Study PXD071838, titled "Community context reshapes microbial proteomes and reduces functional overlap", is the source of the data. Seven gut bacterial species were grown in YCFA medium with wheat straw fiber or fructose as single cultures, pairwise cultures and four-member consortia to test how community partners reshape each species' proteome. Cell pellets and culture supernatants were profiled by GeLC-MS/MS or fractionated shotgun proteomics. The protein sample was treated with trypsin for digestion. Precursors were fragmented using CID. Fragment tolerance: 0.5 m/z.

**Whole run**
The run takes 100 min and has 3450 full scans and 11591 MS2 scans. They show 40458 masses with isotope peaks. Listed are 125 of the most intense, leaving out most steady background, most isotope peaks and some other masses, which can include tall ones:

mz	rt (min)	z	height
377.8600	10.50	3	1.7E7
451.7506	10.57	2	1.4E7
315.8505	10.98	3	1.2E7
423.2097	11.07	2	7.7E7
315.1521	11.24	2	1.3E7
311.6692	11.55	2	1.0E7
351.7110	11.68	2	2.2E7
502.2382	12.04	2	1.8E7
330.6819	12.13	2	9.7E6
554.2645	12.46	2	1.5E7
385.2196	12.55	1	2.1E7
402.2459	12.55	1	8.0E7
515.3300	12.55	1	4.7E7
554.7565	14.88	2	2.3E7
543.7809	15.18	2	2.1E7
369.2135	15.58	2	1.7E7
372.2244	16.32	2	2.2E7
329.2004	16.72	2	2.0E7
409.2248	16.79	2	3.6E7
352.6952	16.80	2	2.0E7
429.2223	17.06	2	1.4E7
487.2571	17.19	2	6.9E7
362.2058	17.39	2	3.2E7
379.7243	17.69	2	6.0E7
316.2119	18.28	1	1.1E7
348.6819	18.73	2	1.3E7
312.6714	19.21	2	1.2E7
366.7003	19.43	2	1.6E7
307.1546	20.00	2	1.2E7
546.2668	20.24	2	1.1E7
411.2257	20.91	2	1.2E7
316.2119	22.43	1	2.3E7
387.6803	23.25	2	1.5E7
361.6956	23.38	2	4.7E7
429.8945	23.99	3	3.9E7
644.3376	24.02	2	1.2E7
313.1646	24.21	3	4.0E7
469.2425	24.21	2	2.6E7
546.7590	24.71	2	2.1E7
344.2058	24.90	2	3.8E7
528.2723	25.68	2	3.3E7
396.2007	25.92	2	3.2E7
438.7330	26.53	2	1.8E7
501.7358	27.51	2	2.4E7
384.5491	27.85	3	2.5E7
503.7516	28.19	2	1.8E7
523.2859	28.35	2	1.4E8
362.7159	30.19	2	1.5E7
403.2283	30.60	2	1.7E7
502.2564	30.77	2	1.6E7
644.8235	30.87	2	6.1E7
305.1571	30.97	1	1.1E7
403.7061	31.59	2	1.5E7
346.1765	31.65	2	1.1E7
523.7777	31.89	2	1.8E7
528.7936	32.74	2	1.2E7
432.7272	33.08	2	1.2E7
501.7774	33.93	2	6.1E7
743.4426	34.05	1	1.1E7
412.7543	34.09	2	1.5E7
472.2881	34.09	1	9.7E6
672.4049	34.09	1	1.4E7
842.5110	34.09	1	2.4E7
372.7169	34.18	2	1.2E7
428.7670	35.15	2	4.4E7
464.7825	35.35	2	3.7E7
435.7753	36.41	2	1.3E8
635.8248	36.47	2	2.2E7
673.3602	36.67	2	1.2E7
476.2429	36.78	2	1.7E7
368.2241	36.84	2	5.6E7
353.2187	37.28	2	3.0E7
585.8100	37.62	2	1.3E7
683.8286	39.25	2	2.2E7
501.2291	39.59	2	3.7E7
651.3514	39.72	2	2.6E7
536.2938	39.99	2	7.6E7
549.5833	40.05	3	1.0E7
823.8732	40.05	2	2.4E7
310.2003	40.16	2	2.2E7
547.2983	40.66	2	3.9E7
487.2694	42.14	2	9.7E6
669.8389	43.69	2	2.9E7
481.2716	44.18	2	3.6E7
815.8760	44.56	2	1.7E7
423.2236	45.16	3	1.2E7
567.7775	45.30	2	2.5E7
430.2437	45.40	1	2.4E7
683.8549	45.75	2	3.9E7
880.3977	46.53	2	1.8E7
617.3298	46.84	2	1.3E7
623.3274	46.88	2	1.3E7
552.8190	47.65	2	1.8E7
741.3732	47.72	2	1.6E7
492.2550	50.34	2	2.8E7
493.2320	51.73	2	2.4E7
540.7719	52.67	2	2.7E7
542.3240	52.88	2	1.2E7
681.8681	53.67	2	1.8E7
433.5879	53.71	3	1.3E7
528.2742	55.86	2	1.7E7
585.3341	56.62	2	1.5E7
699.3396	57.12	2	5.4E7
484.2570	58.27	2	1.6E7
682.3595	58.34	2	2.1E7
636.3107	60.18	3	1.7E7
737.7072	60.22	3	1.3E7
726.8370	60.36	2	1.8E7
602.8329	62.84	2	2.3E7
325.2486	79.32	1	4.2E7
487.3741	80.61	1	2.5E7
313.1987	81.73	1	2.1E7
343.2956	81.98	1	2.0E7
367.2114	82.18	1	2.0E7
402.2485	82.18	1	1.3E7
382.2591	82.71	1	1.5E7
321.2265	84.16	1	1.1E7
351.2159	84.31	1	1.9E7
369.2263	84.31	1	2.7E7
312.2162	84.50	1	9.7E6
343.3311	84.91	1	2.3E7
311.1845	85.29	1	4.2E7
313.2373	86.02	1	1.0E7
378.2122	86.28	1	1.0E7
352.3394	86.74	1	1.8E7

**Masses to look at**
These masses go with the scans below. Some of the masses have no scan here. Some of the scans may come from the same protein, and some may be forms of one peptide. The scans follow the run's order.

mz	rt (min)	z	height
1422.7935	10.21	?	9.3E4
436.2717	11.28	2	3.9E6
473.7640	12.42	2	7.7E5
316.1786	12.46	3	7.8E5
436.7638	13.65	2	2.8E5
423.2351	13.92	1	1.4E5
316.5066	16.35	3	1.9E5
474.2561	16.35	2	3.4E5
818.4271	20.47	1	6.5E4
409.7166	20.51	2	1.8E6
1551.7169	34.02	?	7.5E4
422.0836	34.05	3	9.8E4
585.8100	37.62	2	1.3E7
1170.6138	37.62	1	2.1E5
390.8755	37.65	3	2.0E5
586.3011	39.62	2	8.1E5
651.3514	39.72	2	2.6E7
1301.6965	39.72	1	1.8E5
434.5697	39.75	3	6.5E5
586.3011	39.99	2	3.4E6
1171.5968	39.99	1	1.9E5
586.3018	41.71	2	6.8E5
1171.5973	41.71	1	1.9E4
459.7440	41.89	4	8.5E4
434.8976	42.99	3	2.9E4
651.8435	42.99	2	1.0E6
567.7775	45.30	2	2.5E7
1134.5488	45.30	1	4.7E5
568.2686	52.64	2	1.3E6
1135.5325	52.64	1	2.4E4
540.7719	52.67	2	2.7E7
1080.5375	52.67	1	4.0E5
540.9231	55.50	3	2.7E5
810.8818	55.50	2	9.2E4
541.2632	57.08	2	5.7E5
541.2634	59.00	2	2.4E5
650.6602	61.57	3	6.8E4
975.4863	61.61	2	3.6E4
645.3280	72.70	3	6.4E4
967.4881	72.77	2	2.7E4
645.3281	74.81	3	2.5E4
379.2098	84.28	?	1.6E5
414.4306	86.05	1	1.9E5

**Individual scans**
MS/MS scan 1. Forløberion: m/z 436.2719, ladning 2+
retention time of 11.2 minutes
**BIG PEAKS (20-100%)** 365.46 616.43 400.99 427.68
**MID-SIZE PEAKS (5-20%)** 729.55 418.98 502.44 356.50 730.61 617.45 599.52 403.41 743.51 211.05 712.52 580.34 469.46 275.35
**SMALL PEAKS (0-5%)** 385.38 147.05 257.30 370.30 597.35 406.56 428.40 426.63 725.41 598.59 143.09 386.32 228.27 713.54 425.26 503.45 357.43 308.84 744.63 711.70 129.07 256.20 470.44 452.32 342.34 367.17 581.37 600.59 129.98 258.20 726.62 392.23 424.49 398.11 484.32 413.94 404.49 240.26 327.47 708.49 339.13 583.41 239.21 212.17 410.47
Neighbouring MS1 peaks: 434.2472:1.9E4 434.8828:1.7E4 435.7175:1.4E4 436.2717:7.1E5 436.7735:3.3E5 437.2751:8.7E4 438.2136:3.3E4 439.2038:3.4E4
Peak assignments: b2 = 143.09, a3 = 228.27, b3 = 256.20, y2-H2O = 257.30, y2 = 275.35, y6 2+ = 365.46, b4 = 370.30, y3-H2O = 385.38, y7 2+ = 400.99, y3 = 403.41, y3 isotope = 404.49, parent-H2O 2+ = 427.68, b5-NH3 = 452.32, b5 = 469.46, b5 isotope = 470.44, y4 = 502.44, y4 isotope = 503.45, b6-NH3 = 580.34, b6-NH3 isotope = 581.37, b6 = 597.35, y5-NH3 = 599.52, y5-NH3 isotope = 600.59, y5 = 616.43, y5 isotope = 617.45, y6-NH3 = 712.52, y6-NH3 isotope = 713.54, b7 = 725.41, y6 = 729.55, y6 isotope = 730.61
Peptide candidates:
1. AALNVQKK: 0.50
2. AAINVQKK: 0.50
The I/L forms fit the peaks equally well.
Source protein: Pyruvate, phosphate dikinase (SAMN02745229_00955, A0A1M5W8Z3, Butyrivibrio fibrisolvens)

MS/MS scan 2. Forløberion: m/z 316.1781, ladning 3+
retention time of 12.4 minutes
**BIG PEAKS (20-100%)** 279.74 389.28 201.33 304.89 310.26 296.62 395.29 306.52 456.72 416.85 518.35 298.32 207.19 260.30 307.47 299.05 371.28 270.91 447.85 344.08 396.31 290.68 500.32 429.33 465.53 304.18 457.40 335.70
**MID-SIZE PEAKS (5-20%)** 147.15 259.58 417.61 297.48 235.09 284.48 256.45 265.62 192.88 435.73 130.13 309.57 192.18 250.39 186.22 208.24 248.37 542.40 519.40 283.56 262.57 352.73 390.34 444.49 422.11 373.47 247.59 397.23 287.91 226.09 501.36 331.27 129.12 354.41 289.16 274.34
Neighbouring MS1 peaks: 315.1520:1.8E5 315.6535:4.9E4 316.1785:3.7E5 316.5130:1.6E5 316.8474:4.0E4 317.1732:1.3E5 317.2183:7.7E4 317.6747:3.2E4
Peak assignments: y1-H2O = 129.12, y1 = 147.15, y2 = 260.30, b5 2+ = 279.74, parent-H2O 3+ = 310.26, y6 2+ = 352.73, y3 = 389.28, y3 isotope = 390.34, y7 2+ = 416.85, b4 = 429.33, y4 = 518.35, y4 isotope = 519.40
Peptide candidates:
1. NKSVEEIK: 0.99
Source protein: Pyruvate, phosphate dikinase (SAMN02745229_00955, A0A1M5W8Z3, Butyrivibrio fibrisolvens)

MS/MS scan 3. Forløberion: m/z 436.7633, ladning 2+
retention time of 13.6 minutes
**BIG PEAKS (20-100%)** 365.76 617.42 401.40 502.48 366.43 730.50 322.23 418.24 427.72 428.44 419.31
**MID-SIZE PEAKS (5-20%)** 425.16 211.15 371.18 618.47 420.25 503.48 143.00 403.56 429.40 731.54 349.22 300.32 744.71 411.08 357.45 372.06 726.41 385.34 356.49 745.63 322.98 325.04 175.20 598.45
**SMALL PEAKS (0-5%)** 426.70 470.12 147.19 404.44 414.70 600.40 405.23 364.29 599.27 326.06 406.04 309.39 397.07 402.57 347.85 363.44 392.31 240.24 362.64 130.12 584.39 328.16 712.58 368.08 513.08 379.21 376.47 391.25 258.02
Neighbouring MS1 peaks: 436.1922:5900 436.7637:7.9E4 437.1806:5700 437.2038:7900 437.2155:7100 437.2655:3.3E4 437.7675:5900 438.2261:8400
Peak assignments: y1-NH3 = 130.12, b2 = 143.00, y1 = 147.19, y6 2+ = 365.76, b4 = 371.18, y3-H2O = 385.34, y7 2+ = 401.40, y3 = 403.56, parent-H2O 2+ = 427.72, y4 = 502.48, y4 isotope = 503.48, b6 = 598.45, y5-NH3 = 600.40, y5 = 617.42, y5 isotope = 618.47, b7 = 726.41, y6 = 730.50, y6 isotope = 731.54
Peptide candidates:
1. AALN[Deamidated]VQKK: 0.50
2. AAIN[Deamidated]VQKK: 0.50
The I/L forms fit the peaks equally well.
Source protein: Pyruvate, phosphate dikinase (SAMN02745229_00955, A0A1M5W8Z3, Butyrivibrio fibrisolvens)

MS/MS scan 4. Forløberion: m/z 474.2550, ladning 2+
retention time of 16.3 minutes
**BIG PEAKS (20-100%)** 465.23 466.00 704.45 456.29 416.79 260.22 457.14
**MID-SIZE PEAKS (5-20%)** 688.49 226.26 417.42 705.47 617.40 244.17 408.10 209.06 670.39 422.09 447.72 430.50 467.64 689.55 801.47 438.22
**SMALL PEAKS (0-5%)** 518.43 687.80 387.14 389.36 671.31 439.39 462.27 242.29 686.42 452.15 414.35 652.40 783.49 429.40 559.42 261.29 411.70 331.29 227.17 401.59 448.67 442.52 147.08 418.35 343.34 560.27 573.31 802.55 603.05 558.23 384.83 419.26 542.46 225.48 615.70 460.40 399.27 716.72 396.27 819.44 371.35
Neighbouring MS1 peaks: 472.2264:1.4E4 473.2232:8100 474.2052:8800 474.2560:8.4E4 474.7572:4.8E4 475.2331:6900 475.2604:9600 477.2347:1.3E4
Compared with scan 2, this peptide measures about 0.98 Da heavier. The peaks in common include scan 2's y1, y2, y3, y4 and y7 2+.
Peak assignments: y1 = 147.08, b2-H2O = 226.26, y2-H2O = 242.29, b2 = 244.17, y2 = 260.22, b3 = 331.29, y3 = 389.36, y7 2+ = 416.79, parent-H2O 2+ = 465.23, y4 = 518.43, b5 = 559.42, y5 = 617.40, b6-H2O = 670.39, y6-H2O = 686.42, b6 = 688.49, b6 isotope = 689.55, y6 = 704.45, y6 isotope = 705.47, b7-H2O = 783.49, b7 = 801.47, b7 isotope = 802.55
Peptide candidates:
1. N[Deamidated]KSVEEIK: 0.99
Source protein: Pyruvate, phosphate dikinase (SAMN02745229_00955, A0A1M5W8Z3, Butyrivibrio fibrisolvens)

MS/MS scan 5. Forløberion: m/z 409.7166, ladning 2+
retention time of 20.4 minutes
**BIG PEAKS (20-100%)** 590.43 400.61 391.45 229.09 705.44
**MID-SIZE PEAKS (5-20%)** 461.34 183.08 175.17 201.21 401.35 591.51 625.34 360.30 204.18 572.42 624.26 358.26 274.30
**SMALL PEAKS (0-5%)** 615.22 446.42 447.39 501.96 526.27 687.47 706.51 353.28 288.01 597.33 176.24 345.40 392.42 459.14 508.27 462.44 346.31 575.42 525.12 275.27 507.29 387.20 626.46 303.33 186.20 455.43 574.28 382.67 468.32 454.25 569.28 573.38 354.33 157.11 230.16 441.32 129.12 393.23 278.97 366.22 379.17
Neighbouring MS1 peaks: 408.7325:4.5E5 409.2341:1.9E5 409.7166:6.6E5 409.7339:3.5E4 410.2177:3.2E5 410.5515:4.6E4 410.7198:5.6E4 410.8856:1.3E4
Peak assignments: a2 = 201.21, y2 = 204.18, b2 = 229.09, y7 2+ = 353.28, b3 = 358.26, y4 = 360.30, parent-H2O 2+ = 400.61, b4 = 459.14, y5 = 461.34, y5 isotope = 462.44, y6-H2O = 572.42, y6 = 590.43, y6 isotope = 591.51, b6-H2O = 597.33, b6 = 615.22, y7-H2O = 687.47, y7 = 705.44, y7 isotope = 706.51
Peptide candidates:
1. LDQ[Deamidated]TGVGK: 0.99
Source protein: Pyruvate, phosphate dikinase (SAMN02745229_00955, A0A1M5W8Z3, Butyrivibrio fibrisolvens)

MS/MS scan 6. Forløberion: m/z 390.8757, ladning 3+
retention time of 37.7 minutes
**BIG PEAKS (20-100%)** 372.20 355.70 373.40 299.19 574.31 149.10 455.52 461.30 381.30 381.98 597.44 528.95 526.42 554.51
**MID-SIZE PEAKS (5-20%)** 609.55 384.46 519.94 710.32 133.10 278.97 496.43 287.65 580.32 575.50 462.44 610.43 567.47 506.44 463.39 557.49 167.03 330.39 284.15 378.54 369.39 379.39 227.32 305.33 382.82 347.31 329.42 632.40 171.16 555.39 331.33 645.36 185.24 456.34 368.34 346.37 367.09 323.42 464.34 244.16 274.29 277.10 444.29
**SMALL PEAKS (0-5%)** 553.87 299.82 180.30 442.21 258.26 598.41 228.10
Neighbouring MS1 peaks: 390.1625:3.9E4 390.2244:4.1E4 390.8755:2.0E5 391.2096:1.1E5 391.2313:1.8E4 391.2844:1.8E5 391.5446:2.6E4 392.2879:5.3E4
Peak assignments: y1 = 133.10, b2 = 185.24, y2-NH3 = 244.16, b7 2+ = 299.19, b8 2+ = 355.70, y3-H2O = 372.20, y4-NH3 = 444.29, y4 = 461.30, y4 isotope = 462.44, b11 2+ = 519.94, b6 = 526.42, y5 = 574.31, y5 isotope = 575.50, b7 = 597.44, b7 isotope = 598.41, y6 = 645.36
Peptide candidates:
1. LAAAQAAIAEQN: 0.99
Source protein: Pyruvate, phosphate dikinase (SAMN02745229_00955, A0A1M5W8Z3, Butyrivibrio fibrisolvens)

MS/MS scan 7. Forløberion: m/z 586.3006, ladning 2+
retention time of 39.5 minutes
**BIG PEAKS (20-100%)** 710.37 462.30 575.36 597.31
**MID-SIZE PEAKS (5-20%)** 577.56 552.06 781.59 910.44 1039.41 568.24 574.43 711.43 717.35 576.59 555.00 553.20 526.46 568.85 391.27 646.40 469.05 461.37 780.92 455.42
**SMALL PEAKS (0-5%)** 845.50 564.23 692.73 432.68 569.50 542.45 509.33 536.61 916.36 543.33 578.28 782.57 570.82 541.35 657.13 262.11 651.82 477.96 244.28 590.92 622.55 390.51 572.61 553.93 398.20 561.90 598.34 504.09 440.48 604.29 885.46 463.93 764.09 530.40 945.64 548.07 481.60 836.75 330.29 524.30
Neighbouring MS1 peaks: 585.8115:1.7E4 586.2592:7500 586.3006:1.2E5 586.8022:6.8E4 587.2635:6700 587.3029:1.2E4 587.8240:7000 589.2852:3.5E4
Peak assignments: y2 = 262.11, y3 = 391.27, b5 = 455.42, y4 = 462.30, b6-NH3 = 509.33, b6 = 526.46, y5 = 575.36, parent-H2O 2+ = 577.56, b7 = 597.31, b7 isotope = 598.34, y6 = 646.40, b8 = 710.37, b8 isotope = 711.43, y7 = 717.35, b9 = 781.59, b9 isotope = 782.57, y8 = 845.50, b10 = 910.44, b11 = 1039.41
Peptide candidates:
1. LAAAQAAIAEQ[Deamidated]N: 0.80
2. LAAAQAAIAEQN[Deamidated]: 0.20
Same sequence; the site is what is uncertain.
Source protein: Pyruvate, phosphate dikinase (SAMN02745229_00955, A0A1M5W8Z3, Butyrivibrio fibrisolvens)

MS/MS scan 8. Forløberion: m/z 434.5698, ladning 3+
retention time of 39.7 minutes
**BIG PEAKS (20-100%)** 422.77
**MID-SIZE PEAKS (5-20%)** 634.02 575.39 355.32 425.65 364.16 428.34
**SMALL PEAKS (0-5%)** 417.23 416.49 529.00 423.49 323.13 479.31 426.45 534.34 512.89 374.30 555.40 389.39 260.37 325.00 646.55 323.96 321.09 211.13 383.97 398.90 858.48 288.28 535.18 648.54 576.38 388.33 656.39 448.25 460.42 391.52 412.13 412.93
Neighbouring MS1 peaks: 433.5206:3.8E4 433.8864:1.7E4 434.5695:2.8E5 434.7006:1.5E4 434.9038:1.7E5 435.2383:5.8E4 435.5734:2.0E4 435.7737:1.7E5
Peak assignments: y2 = 260.37, b7-H2O 2+ = 355.32, y7 2+ = 374.30, y3 = 389.39, b4 = 426.45, b10-H2O 2+ = 512.89, y10-H2O 2+ = 529.00, b5 = 555.40, y5 = 575.39, y5 isotope = 576.38
Peptide candidates:
1. QVVVETADAEIK: 0.99
Source protein: Pyruvate, phosphate dikinase (SAMN02745229_00955, A0A1M5W8Z3, Butyrivibrio fibrisolvens)

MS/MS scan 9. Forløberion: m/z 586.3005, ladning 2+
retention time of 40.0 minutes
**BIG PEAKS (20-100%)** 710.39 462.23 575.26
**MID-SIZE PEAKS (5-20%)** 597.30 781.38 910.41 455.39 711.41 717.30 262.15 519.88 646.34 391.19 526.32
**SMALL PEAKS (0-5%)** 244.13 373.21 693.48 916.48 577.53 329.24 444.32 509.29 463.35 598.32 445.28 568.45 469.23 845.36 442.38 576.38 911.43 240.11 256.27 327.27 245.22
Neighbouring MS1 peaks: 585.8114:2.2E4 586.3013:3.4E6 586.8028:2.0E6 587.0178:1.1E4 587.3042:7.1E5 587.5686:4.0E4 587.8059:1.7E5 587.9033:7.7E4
Peak assignments: y2-H2O = 244.13, y2 = 262.15, b4 = 327.27, y3-H2O = 373.21, y3 = 391.19, y4-H2O = 444.32, b5 = 455.39, y4 = 462.23, y4 isotope = 463.35, b6-NH3 = 509.29, b6 = 526.32, y5 = 575.26, y5 isotope = 576.38, parent-H2O 2+ = 577.53, b7 = 597.30, b7 isotope = 598.32, y6 = 646.34, b8-NH3 = 693.48, b8 = 710.39, b8 isotope = 711.41, y7 = 717.30, b9 = 781.38, b10 = 910.41, b10 isotope = 911.43, y9 = 916.48
Peptide candidates:
1. LAAAQAAIAEQN[Deamidated]: 0.85
2. LAAAQAAIAEQ[Deamidated]N: 0.15
Same sequence; the site is what is uncertain.
Source protein: Pyruvate, phosphate dikinase (SAMN02745229_00955, A0A1M5W8Z3, Butyrivibrio fibrisolvens)

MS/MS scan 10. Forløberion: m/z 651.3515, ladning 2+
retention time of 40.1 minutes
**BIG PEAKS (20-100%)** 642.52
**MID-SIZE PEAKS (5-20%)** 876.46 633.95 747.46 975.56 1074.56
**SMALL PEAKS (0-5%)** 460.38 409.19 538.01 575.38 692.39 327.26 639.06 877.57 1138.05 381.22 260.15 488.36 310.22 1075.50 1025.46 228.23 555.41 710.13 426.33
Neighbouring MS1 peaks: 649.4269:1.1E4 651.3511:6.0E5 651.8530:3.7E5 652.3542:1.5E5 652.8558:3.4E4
Same neutral mass as scan 8, at another charge and at about the same time. Shared peaks include that scan's b4, b5 and y5.
Peak assignments: b2 = 228.23, b3-NH3 = 310.22, b3 = 327.26, b4-NH3 = 409.19, b4 = 426.33, y4 = 460.38, y10 2+ = 538.01, b5 = 555.41, y5 = 575.38, parent-H2O 2+ = 642.52, y7 = 747.46, y8 = 876.46, y8 isotope = 877.57, y9 = 975.56, y10 = 1074.56, y10 isotope = 1075.50
Peptide candidates:
1. QVVVETADAEIK: 0.99
Source protein: Pyruvate, phosphate dikinase (SAMN02745229_00955, A0A1M5W8Z3, Butyrivibrio fibrisolvens)

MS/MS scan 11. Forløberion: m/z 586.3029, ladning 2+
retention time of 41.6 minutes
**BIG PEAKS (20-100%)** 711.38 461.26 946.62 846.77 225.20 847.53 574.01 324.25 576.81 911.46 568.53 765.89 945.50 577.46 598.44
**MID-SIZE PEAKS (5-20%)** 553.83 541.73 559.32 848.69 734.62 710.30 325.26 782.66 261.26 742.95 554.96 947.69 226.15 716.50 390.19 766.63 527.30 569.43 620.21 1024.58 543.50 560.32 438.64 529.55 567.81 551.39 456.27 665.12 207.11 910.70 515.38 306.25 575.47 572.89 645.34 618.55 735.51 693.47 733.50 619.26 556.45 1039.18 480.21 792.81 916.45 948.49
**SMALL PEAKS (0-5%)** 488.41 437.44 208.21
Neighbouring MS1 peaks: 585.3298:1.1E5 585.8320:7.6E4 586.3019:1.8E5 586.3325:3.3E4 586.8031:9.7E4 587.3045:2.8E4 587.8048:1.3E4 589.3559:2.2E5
Against scan 6, this peptide measures about 0.99 Da heavier. Shared peaks include that scan's y4, y5 and y6.
Peak assignments: y2 = 261.26, y3 = 390.19, b5 = 456.27, y4 = 461.26, b6 = 527.30, y5-H2O = 556.45, y5 = 574.01, parent-H2O 2+ = 576.81, b7 = 598.44, y6 = 645.34, b8-H2O = 693.47, b8 = 711.38, y7 = 716.50, b9 = 782.66, b10 = 911.46, y9 = 916.45
Peptide candidates:
1. LAAAQ[Deamidated]AAIAEQN: 0.95
Source protein: Pyruvate, phosphate dikinase (SAMN02745229_00955, A0A1M5W8Z3, Butyrivibrio fibrisolvens)

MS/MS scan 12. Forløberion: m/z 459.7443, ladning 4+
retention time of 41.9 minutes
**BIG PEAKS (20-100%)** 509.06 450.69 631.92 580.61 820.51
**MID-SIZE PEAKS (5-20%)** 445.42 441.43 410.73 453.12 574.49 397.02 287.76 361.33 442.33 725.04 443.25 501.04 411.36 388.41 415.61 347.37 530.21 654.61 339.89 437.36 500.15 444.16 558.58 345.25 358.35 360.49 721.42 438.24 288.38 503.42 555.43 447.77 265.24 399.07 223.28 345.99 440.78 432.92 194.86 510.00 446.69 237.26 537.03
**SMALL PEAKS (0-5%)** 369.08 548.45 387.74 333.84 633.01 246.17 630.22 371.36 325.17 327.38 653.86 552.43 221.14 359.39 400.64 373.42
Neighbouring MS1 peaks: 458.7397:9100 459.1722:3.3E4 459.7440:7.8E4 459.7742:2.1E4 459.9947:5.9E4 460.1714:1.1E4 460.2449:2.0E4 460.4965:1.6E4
Peak assignments: b4 2+ = 223.28, b5 2+ or y5 2+ = 287.76, y9 3+ = 339.89, b6 2+ = 361.33, y3-NH3 = 371.36, y3 = 388.41, b4 = 445.42, b8-H2O 2+ = 450.69, b9-H2O 2+ = 501.04, y4 = 503.42, y9 2+ = 509.06, y10 2+ = 558.58, y15 3+ = 580.61, b11 2+ or y11 2+ = 631.92, b6 = 721.42, b13 2+ = 725.04, b7 = 820.51
Peptide candidates:
1. PPLHEFVPTEDADIKK: 0.99
Source protein: Pyruvate, phosphate dikinase (SAMN02745229_00955, A0A1M5W8Z3, Butyrivibrio fibrisolvens)

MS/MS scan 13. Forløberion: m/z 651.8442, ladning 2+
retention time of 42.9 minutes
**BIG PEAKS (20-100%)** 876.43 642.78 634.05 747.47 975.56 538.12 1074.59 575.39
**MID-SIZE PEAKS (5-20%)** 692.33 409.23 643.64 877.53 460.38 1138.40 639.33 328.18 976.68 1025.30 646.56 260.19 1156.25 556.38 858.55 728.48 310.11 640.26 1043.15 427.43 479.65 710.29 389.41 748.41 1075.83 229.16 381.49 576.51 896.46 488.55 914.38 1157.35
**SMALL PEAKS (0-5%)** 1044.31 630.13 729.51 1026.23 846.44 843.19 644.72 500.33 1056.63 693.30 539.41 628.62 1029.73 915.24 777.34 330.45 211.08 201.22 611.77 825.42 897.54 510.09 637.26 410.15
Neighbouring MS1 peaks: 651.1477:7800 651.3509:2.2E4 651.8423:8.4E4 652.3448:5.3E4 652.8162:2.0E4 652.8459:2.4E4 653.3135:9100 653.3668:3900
Compared with scan 10, the neutral mass is about 0.99 Da heavier. Shared peaks include that scan's y4, y5, y7, y8, y9, y10 and y10 2+.
Peak assignments: a2 = 201.22, b2-H2O = 211.08, b2 = 229.16, y2 = 260.19, b3-H2O = 310.11, b3 = 328.18, y3 = 389.41, b4-H2O = 409.23, b4-H2O isotope = 410.15, b4 = 427.43, y4 = 460.38, y9 2+ = 488.55, y10 2+ = 538.12, b5-NH3 = 539.41, b5 = 556.38, y5 = 575.39, y5 isotope = 576.51, b6-H2O = 639.33, parent-H2O 2+ = 642.78, y6 = 646.56, b7 = 728.48, y7 = 747.47, y7 isotope = 748.41, b8-H2O = 825.42, y8-H2O = 858.55, y8 = 876.43, y8 isotope = 877.53, b9-H2O = 896.46, b9 = 914.38, b9 isotope = 915.24, y9 = 975.56, y9 isotope = 976.68, y10-H2O = 1056.63, y10 = 1074.59
Peptide candidates:
1. Q[Deamidated]VVVETADAEIK: 0.99
Source protein: Pyruvate, phosphate dikinase (SAMN02745229_00955, A0A1M5W8Z3, Butyrivibrio fibrisolvens)

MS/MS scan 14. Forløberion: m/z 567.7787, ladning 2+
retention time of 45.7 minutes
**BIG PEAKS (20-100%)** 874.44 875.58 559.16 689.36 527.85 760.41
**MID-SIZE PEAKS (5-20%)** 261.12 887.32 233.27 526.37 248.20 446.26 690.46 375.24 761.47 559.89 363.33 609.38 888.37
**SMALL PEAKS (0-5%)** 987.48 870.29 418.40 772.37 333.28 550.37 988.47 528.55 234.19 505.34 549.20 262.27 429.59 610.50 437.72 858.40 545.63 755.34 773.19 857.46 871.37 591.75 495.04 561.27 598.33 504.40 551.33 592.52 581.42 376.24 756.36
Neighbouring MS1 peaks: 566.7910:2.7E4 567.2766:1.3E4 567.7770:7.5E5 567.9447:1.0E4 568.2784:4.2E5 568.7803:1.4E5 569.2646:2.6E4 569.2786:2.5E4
Peak assignments: a2 = 233.27, y2 = 248.20, b2 = 261.12, y3 = 363.33, b3 = 375.24, b3 isotope = 376.24, b4 = 446.26, y4 = 526.37, parent-H2O 2+ = 559.16, b5 = 609.38, b5 isotope = 610.50, y5 = 689.36, y5 isotope = 690.46, y6 = 760.41, y6 isotope = 761.47, b6 = 772.37, b6 isotope = 773.19, b7-NH3 = 870.29, b7-NH3 isotope = 871.37, y7 = 874.44, y7 isotope = 875.58, b7 = 887.32, b7 isotope = 888.37, y8 = 987.48, b8 = 988.47
Peptide candidates:
1. FLNAYYDTK: 0.99
Source protein: Pyruvate, phosphate dikinase (SAMN02745229_00955, A0A1M5W8Z3, Butyrivibrio fibrisolvens)

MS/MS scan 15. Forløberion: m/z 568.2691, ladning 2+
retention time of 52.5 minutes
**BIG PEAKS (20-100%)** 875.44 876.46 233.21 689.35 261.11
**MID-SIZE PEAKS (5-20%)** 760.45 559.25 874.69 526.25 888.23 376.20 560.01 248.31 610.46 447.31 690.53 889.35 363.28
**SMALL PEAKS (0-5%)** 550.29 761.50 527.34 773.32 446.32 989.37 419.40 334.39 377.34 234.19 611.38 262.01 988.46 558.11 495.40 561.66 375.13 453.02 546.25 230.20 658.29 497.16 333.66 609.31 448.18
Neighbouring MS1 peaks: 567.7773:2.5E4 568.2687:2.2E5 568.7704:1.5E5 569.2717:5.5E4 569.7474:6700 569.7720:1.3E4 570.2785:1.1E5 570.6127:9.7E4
Compared with scan 14, the neutral mass is about 0.98 Da heavier. Shared peaks include scan 14's b2, y2, y3, y4, y5 and y6.
Peak assignments: a2 = 233.21, y2 = 248.31, b2 = 261.11, y3 = 363.28, b3 = 376.20, b3 isotope = 377.34, a4 = 419.40, b4 = 447.31, b4 isotope = 448.18, y4 = 526.25, y4 isotope = 527.34, parent-H2O 2+ = 559.25, b5 = 610.46, b5 isotope = 611.38, y5 = 689.35, y5 isotope = 690.53, y6 = 760.45, y6 isotope = 761.50, b6 = 773.32, y7 = 875.44, y7 isotope = 876.46, b7 = 888.23, b7 isotope = 889.35, b8 = 989.37
Peptide candidates:
1. FLN[Deamidated]AYYDTK: 0.99
Source protein: Pyruvate, phosphate dikinase (SAMN02745229_00955, A0A1M5W8Z3, Butyrivibrio fibrisolvens)

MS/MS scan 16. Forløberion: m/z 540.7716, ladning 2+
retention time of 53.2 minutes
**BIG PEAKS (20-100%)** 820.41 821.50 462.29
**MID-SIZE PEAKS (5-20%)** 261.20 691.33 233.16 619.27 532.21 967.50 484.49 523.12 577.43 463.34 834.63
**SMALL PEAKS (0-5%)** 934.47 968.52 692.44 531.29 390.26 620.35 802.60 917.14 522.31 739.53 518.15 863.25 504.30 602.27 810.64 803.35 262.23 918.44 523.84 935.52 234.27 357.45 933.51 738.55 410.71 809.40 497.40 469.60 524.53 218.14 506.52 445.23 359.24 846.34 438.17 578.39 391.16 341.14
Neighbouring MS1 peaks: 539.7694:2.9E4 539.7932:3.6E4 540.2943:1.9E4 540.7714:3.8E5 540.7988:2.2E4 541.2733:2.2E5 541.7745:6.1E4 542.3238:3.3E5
Peak assignments: a2 = 233.16, b2 = 261.20, b3 = 390.26, b3 isotope = 391.16, y4 = 462.29, y4 isotope = 463.34, y8 2+ = 484.49, b4 = 504.30, y5 = 577.43, y5 isotope = 578.39, b5-NH3 = 602.27, b5 = 619.27, b5 isotope = 620.35, y6 = 691.33, y6 isotope = 692.44, y7 = 820.41, y7 isotope = 821.50, b8 = 934.47, b8 isotope = 935.52, y8 = 967.50, y8 isotope = 968.52
Peptide candidates:
1. IFENDPFAK: 0.99
Source protein: Pyruvate, phosphate dikinase (SAMN02745229_00955, A0A1M5W8Z3, Butyrivibrio fibrisolvens)

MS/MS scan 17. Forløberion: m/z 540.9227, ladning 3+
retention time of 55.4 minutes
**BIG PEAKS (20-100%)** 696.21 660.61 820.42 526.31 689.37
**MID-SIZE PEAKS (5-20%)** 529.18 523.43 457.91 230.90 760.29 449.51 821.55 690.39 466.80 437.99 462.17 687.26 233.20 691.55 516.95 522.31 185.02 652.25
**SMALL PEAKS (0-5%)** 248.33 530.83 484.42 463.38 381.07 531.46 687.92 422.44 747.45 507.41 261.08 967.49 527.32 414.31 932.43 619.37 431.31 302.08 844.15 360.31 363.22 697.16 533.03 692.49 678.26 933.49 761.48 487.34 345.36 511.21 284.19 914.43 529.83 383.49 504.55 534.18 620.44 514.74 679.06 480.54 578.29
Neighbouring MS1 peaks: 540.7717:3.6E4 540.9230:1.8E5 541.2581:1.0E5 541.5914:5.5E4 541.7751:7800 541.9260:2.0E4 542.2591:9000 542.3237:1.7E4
Relative to scan 14, this peptide measures about 486.20 Da heavier. Recurring here: scan 14's y2, y3, y4, y5 and y6. Moved by the same mass: that scan's b2 to 747.45 (b7 here), b4 to 932.43 (b9 here).
Peak assignments: b2 = 230.90, y2 = 248.33, b3 = 302.08, y3 = 363.22, b8 2+ = 431.31, b9-H2O 2+ = 457.91, b9 2+ = 466.80, b5 = 487.34, y4 = 526.31, y4 isotope = 527.32, y11 2+ = 660.61, y5 = 689.37, y5 isotope = 690.39, y12 2+ = 696.21, b7 = 747.45, y6 = 760.29, y6 isotope = 761.48, b9 = 932.43, b9 isotope = 933.49
Peptide candidates:
1. DDAGKFLNAYYDTK: 0.99
Source protein: Pyruvate, phosphate dikinase (SAMN02745229_00955, A0A1M5W8Z3, Butyrivibrio fibrisolvens)

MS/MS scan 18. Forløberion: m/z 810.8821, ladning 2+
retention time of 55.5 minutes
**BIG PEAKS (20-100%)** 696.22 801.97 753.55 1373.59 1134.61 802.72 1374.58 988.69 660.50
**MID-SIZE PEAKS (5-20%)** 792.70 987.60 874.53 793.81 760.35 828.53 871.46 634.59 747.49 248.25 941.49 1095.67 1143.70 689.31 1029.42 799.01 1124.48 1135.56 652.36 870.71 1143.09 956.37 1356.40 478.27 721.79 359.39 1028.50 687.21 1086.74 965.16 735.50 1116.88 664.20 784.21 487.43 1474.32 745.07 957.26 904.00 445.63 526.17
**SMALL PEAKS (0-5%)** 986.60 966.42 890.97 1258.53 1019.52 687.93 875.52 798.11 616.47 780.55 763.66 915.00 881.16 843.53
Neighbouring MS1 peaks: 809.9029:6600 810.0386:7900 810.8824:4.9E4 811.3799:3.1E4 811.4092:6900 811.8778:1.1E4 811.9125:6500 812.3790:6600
The same neutral mass as scan 17, at another charge and at about the same time. Recurring here: that scan's b5, b7, y2, y5, y6, y11 2+ and y12 2+.
Peak assignments: y2 = 248.25, b5 = 487.43, b6-H2O = 616.47, y11 2+ = 660.50, y5 = 689.31, y12 2+ = 696.22, b7 = 747.49, y13 2+ = 753.55, y6 = 760.35, parent-H2O 2+ = 801.97, b8-H2O = 843.53, y7 = 874.53, y7 isotope = 875.52, y8 = 987.60, b10 = 1095.67, y9 = 1134.61, y9 isotope = 1135.56, b11 = 1258.53, b12 = 1373.59, b12 isotope = 1374.58
Peptide candidates:
1. DDAGKFLNAYYDTK: 0.99
Source protein: Pyruvate, phosphate dikinase (SAMN02745229_00955, A0A1M5W8Z3, Butyrivibrio fibrisolvens)

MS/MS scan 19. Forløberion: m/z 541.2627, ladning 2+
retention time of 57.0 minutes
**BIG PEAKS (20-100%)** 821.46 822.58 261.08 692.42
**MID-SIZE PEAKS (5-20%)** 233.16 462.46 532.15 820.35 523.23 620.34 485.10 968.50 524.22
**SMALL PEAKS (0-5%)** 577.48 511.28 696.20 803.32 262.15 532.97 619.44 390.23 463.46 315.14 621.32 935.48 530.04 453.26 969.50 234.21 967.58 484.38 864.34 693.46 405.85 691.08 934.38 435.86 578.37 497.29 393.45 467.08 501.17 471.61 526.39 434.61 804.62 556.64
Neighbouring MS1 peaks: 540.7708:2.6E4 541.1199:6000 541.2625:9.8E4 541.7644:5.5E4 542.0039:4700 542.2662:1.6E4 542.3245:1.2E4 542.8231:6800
Against scan 16, this peptide measures about 0.98 Da heavier. The peaks in common include that scan's b2, b3, y4 and y5.
Peak assignments: a2 = 233.16, b2 = 261.08, b3 = 390.23, y4 = 462.46, y4 isotope = 463.46, parent-H2O 2+ = 532.15, y5 = 577.48, y5 isotope = 578.37, b5 = 620.34, b5 isotope = 621.32, y6 = 692.42, y6 isotope = 693.46, y7 = 821.46, y7 isotope = 822.58, b8 = 935.48, y8 = 968.50, y8 isotope = 969.50
Peptide candidates:
1. IFEN[Deamidated]DPFAK: 0.98
Source protein: Pyruvate, phosphate dikinase (SAMN02745229_00955, A0A1M5W8Z3, Butyrivibrio fibrisolvens)

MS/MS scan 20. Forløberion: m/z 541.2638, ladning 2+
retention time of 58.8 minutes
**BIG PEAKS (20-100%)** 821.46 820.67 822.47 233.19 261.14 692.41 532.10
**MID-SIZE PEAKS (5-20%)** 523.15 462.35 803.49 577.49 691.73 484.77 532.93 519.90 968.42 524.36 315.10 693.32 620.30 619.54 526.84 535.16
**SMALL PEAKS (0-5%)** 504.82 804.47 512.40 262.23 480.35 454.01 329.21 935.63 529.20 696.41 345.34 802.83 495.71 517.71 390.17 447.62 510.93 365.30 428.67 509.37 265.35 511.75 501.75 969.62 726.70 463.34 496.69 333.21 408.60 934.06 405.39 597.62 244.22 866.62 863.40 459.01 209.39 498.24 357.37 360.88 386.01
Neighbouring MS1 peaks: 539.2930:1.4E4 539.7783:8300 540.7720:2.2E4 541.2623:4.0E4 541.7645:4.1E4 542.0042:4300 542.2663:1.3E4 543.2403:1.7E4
Same precursor as scan 19, but 2 min later. Shared peaks include scan 19's b3, b5, b8, y4, y5, y6, y7 and y8.
Peak assignments: a2 = 233.19, b2 = 261.14, y3 = 365.30, b3 = 390.17, y4 = 462.35, y4 isotope = 463.34, y8 2+ = 484.77, parent-H2O 2+ = 532.10, y5 = 577.49, b5 = 620.30, y6 = 692.41, y6 isotope = 693.32, y7-H2O = 803.49, y7 = 821.46, y7 isotope = 822.47, b8 = 935.63, y8 = 968.42, y8 isotope = 969.62
Peptide candidates:
1. IFEN[Deamidated]DPFAK: 0.99
Source protein: Pyruvate, phosphate dikinase (SAMN02745229_00955, A0A1M5W8Z3, Butyrivibrio fibrisolvens)

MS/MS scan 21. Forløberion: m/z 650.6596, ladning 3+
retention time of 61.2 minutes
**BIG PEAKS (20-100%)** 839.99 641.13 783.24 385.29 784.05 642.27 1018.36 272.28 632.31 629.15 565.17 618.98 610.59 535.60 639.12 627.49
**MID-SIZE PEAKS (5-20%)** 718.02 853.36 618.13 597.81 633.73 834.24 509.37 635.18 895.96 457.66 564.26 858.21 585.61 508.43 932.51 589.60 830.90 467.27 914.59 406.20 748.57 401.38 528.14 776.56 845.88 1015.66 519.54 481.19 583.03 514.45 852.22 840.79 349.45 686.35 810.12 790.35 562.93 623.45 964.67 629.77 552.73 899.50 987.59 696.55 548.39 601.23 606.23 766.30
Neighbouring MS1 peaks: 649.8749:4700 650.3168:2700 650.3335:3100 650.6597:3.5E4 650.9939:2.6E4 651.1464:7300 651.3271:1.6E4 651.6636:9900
Peak assignments: y2 = 272.28, b5 or y3 = 385.29, y4 = 514.45, y5 = 627.49, y13 2+ or b15 2+ = 783.24, b16 2+ = 839.99, y8-H2O = 914.59, y8 = 932.51
Peptide candidates:
1. AAGANLEYEVGTM[Oxidation]IEIPR: 0.90
Source protein: Pyruvate, phosphate dikinase (SAMN02745229_00955, A0A1M5W8Z3, Butyrivibrio fibrisolvens)

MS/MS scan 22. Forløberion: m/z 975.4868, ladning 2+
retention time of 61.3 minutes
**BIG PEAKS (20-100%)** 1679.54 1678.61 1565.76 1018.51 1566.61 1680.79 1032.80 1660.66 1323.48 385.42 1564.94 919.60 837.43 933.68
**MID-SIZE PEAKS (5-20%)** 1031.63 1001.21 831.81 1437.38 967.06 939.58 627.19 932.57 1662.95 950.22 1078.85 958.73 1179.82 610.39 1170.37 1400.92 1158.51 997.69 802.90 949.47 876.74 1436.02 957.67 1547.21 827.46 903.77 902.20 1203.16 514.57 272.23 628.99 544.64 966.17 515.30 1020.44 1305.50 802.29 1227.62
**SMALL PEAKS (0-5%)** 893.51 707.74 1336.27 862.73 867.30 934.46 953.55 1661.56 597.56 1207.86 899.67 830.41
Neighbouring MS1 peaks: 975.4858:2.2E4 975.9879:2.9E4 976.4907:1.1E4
Peak assignments: y2 = 272.23, y3 or b5 = 385.42, b7-NH3 or y5-NH3 = 610.39, b7 or y5 = 627.19, b9-NH3 = 902.20, b9 = 919.60, y8 = 932.57, b10 = 1018.51, y9 = 1031.63, b12-H2O = 1158.51, b13 or y11 = 1323.48, y13 = 1565.76, y13 isotope = 1566.61, b16-H2O = 1660.66, b16-H2O isotope = 1661.56, y14-NH3 = 1662.95, b16 = 1678.61, y14 = 1679.54
Peptide candidates:
1. AAGANLEYEVGTM[Oxidation]IEIPR: 0.99
Source protein: Pyruvate, phosphate dikinase (SAMN02745229_00955, A0A1M5W8Z3, Butyrivibrio fibrisolvens)

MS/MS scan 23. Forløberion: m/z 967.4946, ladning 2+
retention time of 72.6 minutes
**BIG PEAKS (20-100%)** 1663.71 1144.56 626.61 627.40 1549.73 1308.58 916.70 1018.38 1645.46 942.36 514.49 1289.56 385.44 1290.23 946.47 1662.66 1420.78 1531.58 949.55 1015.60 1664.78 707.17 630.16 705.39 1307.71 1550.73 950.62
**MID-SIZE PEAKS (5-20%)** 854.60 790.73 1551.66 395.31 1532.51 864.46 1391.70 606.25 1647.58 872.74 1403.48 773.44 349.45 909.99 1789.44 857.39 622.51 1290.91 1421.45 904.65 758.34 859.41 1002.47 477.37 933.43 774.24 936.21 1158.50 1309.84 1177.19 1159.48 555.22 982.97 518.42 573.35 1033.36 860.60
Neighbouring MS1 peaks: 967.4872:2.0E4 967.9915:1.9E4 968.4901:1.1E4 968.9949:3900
Relative to scan 22, the neutral mass is about 15.98 Da lighter. Shared peaks include that scan's b10. Moved by the same mass: that scan's b16 to 1662.66, y8 to 916.70, y9 to 1015.60, y14 to 1663.71.
Peak assignments: y3 = 385.44, y4 = 514.49, y6 = 758.34, b8-NH3 = 773.44, y7 = 859.41, y7 isotope = 860.60, y8 = 916.70, y9 = 1015.60, b10 = 1018.38, y10 = 1144.56, b12-H2O = 1158.50, b12-H2O isotope = 1159.48, b13-H2O = 1289.56, y11 or b13 = 1307.71, b14 = 1420.78, y13 or b15 = 1549.73, b16 = 1662.66, y14 = 1663.71, y14 isotope = 1664.78
Peptide candidates:
1. AAGANLEYEVGTMIEIPR: 0.90
Source protein: Pyruvate, phosphate dikinase (SAMN02745229_00955, A0A1M5W8Z3, Butyrivibrio fibrisolvens)

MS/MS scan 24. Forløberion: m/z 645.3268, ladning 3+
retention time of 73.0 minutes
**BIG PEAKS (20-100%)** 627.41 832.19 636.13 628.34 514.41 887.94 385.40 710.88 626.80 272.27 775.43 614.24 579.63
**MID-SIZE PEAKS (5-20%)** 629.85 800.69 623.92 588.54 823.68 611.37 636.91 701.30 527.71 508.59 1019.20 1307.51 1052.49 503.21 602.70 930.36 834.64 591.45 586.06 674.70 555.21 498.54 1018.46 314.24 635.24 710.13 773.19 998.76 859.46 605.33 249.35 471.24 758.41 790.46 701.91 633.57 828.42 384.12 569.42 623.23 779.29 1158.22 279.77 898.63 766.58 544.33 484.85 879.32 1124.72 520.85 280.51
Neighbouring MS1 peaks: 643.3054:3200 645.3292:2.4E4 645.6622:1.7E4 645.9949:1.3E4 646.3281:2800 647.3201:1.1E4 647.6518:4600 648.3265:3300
The same neutral mass as scan 23, in a different charge state and at about the same time. The peaks in common include that scan's b10, y3, y4, y6 and y7.
Peak assignments: y2 = 272.27, y5 2+ or b7 2+ = 314.24, y3 = 385.40, b6 = 498.54, y9 2+ = 508.59, y4 = 514.41, y5 or b7 = 627.41, b14-H2O 2+ = 701.91, b14 2+ = 710.88, y6 = 758.41, b15 2+ or y13 2+ = 775.43, b8 = 790.46, b16 2+ = 832.19, y7 = 859.46, y8-H2O = 898.63, b10 = 1018.46, b13 or y11 = 1307.51
Peptide candidates:
1. AAGANLEYEVGTMIEIPR: 0.99
Source protein: Pyruvate, phosphate dikinase (SAMN02745229_00955, A0A1M5W8Z3, Butyrivibrio fibrisolvens)

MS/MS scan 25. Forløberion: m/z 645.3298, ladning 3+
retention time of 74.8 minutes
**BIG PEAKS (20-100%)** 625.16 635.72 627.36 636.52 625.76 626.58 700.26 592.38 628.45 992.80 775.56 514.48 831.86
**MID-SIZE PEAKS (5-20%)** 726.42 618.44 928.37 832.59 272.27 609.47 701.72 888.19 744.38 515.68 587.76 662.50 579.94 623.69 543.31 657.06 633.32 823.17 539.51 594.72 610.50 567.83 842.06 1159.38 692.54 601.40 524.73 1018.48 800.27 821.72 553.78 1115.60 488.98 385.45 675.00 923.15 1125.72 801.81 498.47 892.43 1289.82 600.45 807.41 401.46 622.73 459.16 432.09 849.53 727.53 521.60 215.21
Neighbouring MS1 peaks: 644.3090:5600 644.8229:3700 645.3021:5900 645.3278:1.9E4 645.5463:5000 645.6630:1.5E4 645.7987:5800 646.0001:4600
The same precursor as scan 24, but 2 min later. The peaks in common include scan 24's b6, b10, b16 2+, y2 and y4.
Peak assignments: y2 = 272.27, b6 = 498.47, y4 = 514.48, b12-H2O 2+ = 579.94, y5-H2O or b7-H2O = 609.47, y5 or b7 = 627.36, y13 2+ or b15 2+ = 775.56, b16-H2O 2+ = 823.17, b16 2+ = 831.86, y14 2+ = 832.59, y17-H2O 2+ = 923.15, b10 = 1018.48
Peptide candidates:
1. AAGANLEYEVGTMIEIPR: 0.90
Source protein: Pyruvate, phosphate dikinase (SAMN02745229_00955, A0A1M5W8Z3, Butyrivibrio fibrisolvens)

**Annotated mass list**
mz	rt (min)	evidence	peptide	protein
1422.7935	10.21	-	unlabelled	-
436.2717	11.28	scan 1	AALNVQKK (I or L uncertain)	Pyruvate, phosphate dikinase (A0A1M5W8Z3)
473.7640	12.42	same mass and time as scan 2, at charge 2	NKSVEEIK	Pyruvate, phosphate dikinase (A0A1M5W8Z3)
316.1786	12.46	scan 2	NKSVEEIK	Pyruvate, phosphate dikinase (A0A1M5W8Z3)
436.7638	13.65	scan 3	AALN[Deamidated]VQKK (I or L uncertain)	Pyruvate, phosphate dikinase (A0A1M5W8Z3)
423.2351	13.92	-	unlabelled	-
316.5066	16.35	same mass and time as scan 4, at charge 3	N[Deamidated]KSVEEIK	Pyruvate, phosphate dikinase (A0A1M5W8Z3)
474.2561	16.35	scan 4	N[Deamidated]KSVEEIK	Pyruvate, phosphate dikinase (A0A1M5W8Z3)
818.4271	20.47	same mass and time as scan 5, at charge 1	LDQ[Deamidated]TGVGK	Pyruvate, phosphate dikinase (A0A1M5W8Z3)
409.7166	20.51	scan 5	LDQ[Deamidated]TGVGK	Pyruvate, phosphate dikinase (A0A1M5W8Z3)
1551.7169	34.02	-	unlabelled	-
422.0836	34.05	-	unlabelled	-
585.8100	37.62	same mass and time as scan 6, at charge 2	LAAAQAAIAEQN	Pyruvate, phosphate dikinase (A0A1M5W8Z3)
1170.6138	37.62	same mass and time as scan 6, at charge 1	LAAAQAAIAEQN	Pyruvate, phosphate dikinase (A0A1M5W8Z3)
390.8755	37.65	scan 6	LAAAQAAIAEQN	Pyruvate, phosphate dikinase (A0A1M5W8Z3)
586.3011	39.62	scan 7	LAAAQAAIAEQ[Deamidated]N (site uncertain)	Pyruvate, phosphate dikinase (A0A1M5W8Z3)
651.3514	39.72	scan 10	QVVVETADAEIK	Pyruvate, phosphate dikinase (A0A1M5W8Z3)
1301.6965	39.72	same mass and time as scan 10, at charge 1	QVVVETADAEIK	Pyruvate, phosphate dikinase (A0A1M5W8Z3)
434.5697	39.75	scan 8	QVVVETADAEIK	Pyruvate, phosphate dikinase (A0A1M5W8Z3)
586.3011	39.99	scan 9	LAAAQAAIAEQN[Deamidated] (site uncertain)	Pyruvate, phosphate dikinase (A0A1M5W8Z3)
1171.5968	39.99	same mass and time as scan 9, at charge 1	LAAAQAAIAEQN[Deamidated] (site uncertain)	Pyruvate, phosphate dikinase (A0A1M5W8Z3)
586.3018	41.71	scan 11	LAAAQ[Deamidated]AAIAEQN	Pyruvate, phosphate dikinase (A0A1M5W8Z3)
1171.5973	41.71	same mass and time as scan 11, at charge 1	LAAAQ[Deamidated]AAIAEQN	Pyruvate, phosphate dikinase (A0A1M5W8Z3)
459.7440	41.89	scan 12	PPLHEFVPTEDADIKK	Pyruvate, phosphate dikinase (A0A1M5W8Z3)
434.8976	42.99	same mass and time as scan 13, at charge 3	Q[Deamidated]VVVETADAEIK	Pyruvate, phosphate dikinase (A0A1M5W8Z3)
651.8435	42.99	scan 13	Q[Deamidated]VVVETADAEIK	Pyruvate, phosphate dikinase (A0A1M5W8Z3)
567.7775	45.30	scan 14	FLNAYYDTK	Pyruvate, phosphate dikinase (A0A1M5W8Z3)
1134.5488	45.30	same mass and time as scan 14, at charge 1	FLNAYYDTK	Pyruvate, phosphate dikinase (A0A1M5W8Z3)
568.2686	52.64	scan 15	FLN[Deamidated]AYYDTK	Pyruvate, phosphate dikinase (A0A1M5W8Z3)
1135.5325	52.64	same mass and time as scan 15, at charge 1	FLN[Deamidated]AYYDTK	Pyruvate, phosphate dikinase (A0A1M5W8Z3)
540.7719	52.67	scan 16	IFENDPFAK	Pyruvate, phosphate dikinase (A0A1M5W8Z3)
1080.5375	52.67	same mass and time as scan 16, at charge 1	IFENDPFAK	Pyruvate, phosphate dikinase (A0A1M5W8Z3)
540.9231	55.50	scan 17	DDAGKFLNAYYDTK	Pyruvate, phosphate dikinase (A0A1M5W8Z3)
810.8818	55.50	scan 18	DDAGKFLNAYYDTK	Pyruvate, phosphate dikinase (A0A1M5W8Z3)
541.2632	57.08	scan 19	IFEN[Deamidated]DPFAK	Pyruvate, phosphate dikinase (A0A1M5W8Z3)
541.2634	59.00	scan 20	IFEN[Deamidated]DPFAK	Pyruvate, phosphate dikinase (A0A1M5W8Z3)
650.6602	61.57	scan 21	AAGANLEYEVGTM[Oxidation]IEIPR	Pyruvate, phosphate dikinase (A0A1M5W8Z3)
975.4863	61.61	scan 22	AAGANLEYEVGTM[Oxidation]IEIPR	Pyruvate, phosphate dikinase (A0A1M5W8Z3)
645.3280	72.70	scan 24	AAGANLEYEVGTMIEIPR	Pyruvate, phosphate dikinase (A0A1M5W8Z3)
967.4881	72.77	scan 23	AAGANLEYEVGTMIEIPR	Pyruvate, phosphate dikinase (A0A1M5W8Z3)
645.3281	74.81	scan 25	AAGANLEYEVGTMIEIPR	Pyruvate, phosphate dikinase (A0A1M5W8Z3)
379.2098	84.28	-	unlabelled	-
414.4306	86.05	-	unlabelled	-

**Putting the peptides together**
- Scans 1, 2, 3, 4, 5, 6, 7, 8, 9, 10, 11, 12, 13, 14, 15, 16, 17, 18, 19, 20, 21, 22, 23, 24 and 25: 10 peptides of Pyruvate, phosphate dikinase (SAMN02745229_00955, A0A1M5W8Z3, Butyrivibrio fibrisolvens). These scans cover residues 624-639, 645-652, 690-697, 723-752, 784-814 and 868-879 of its 879 residues.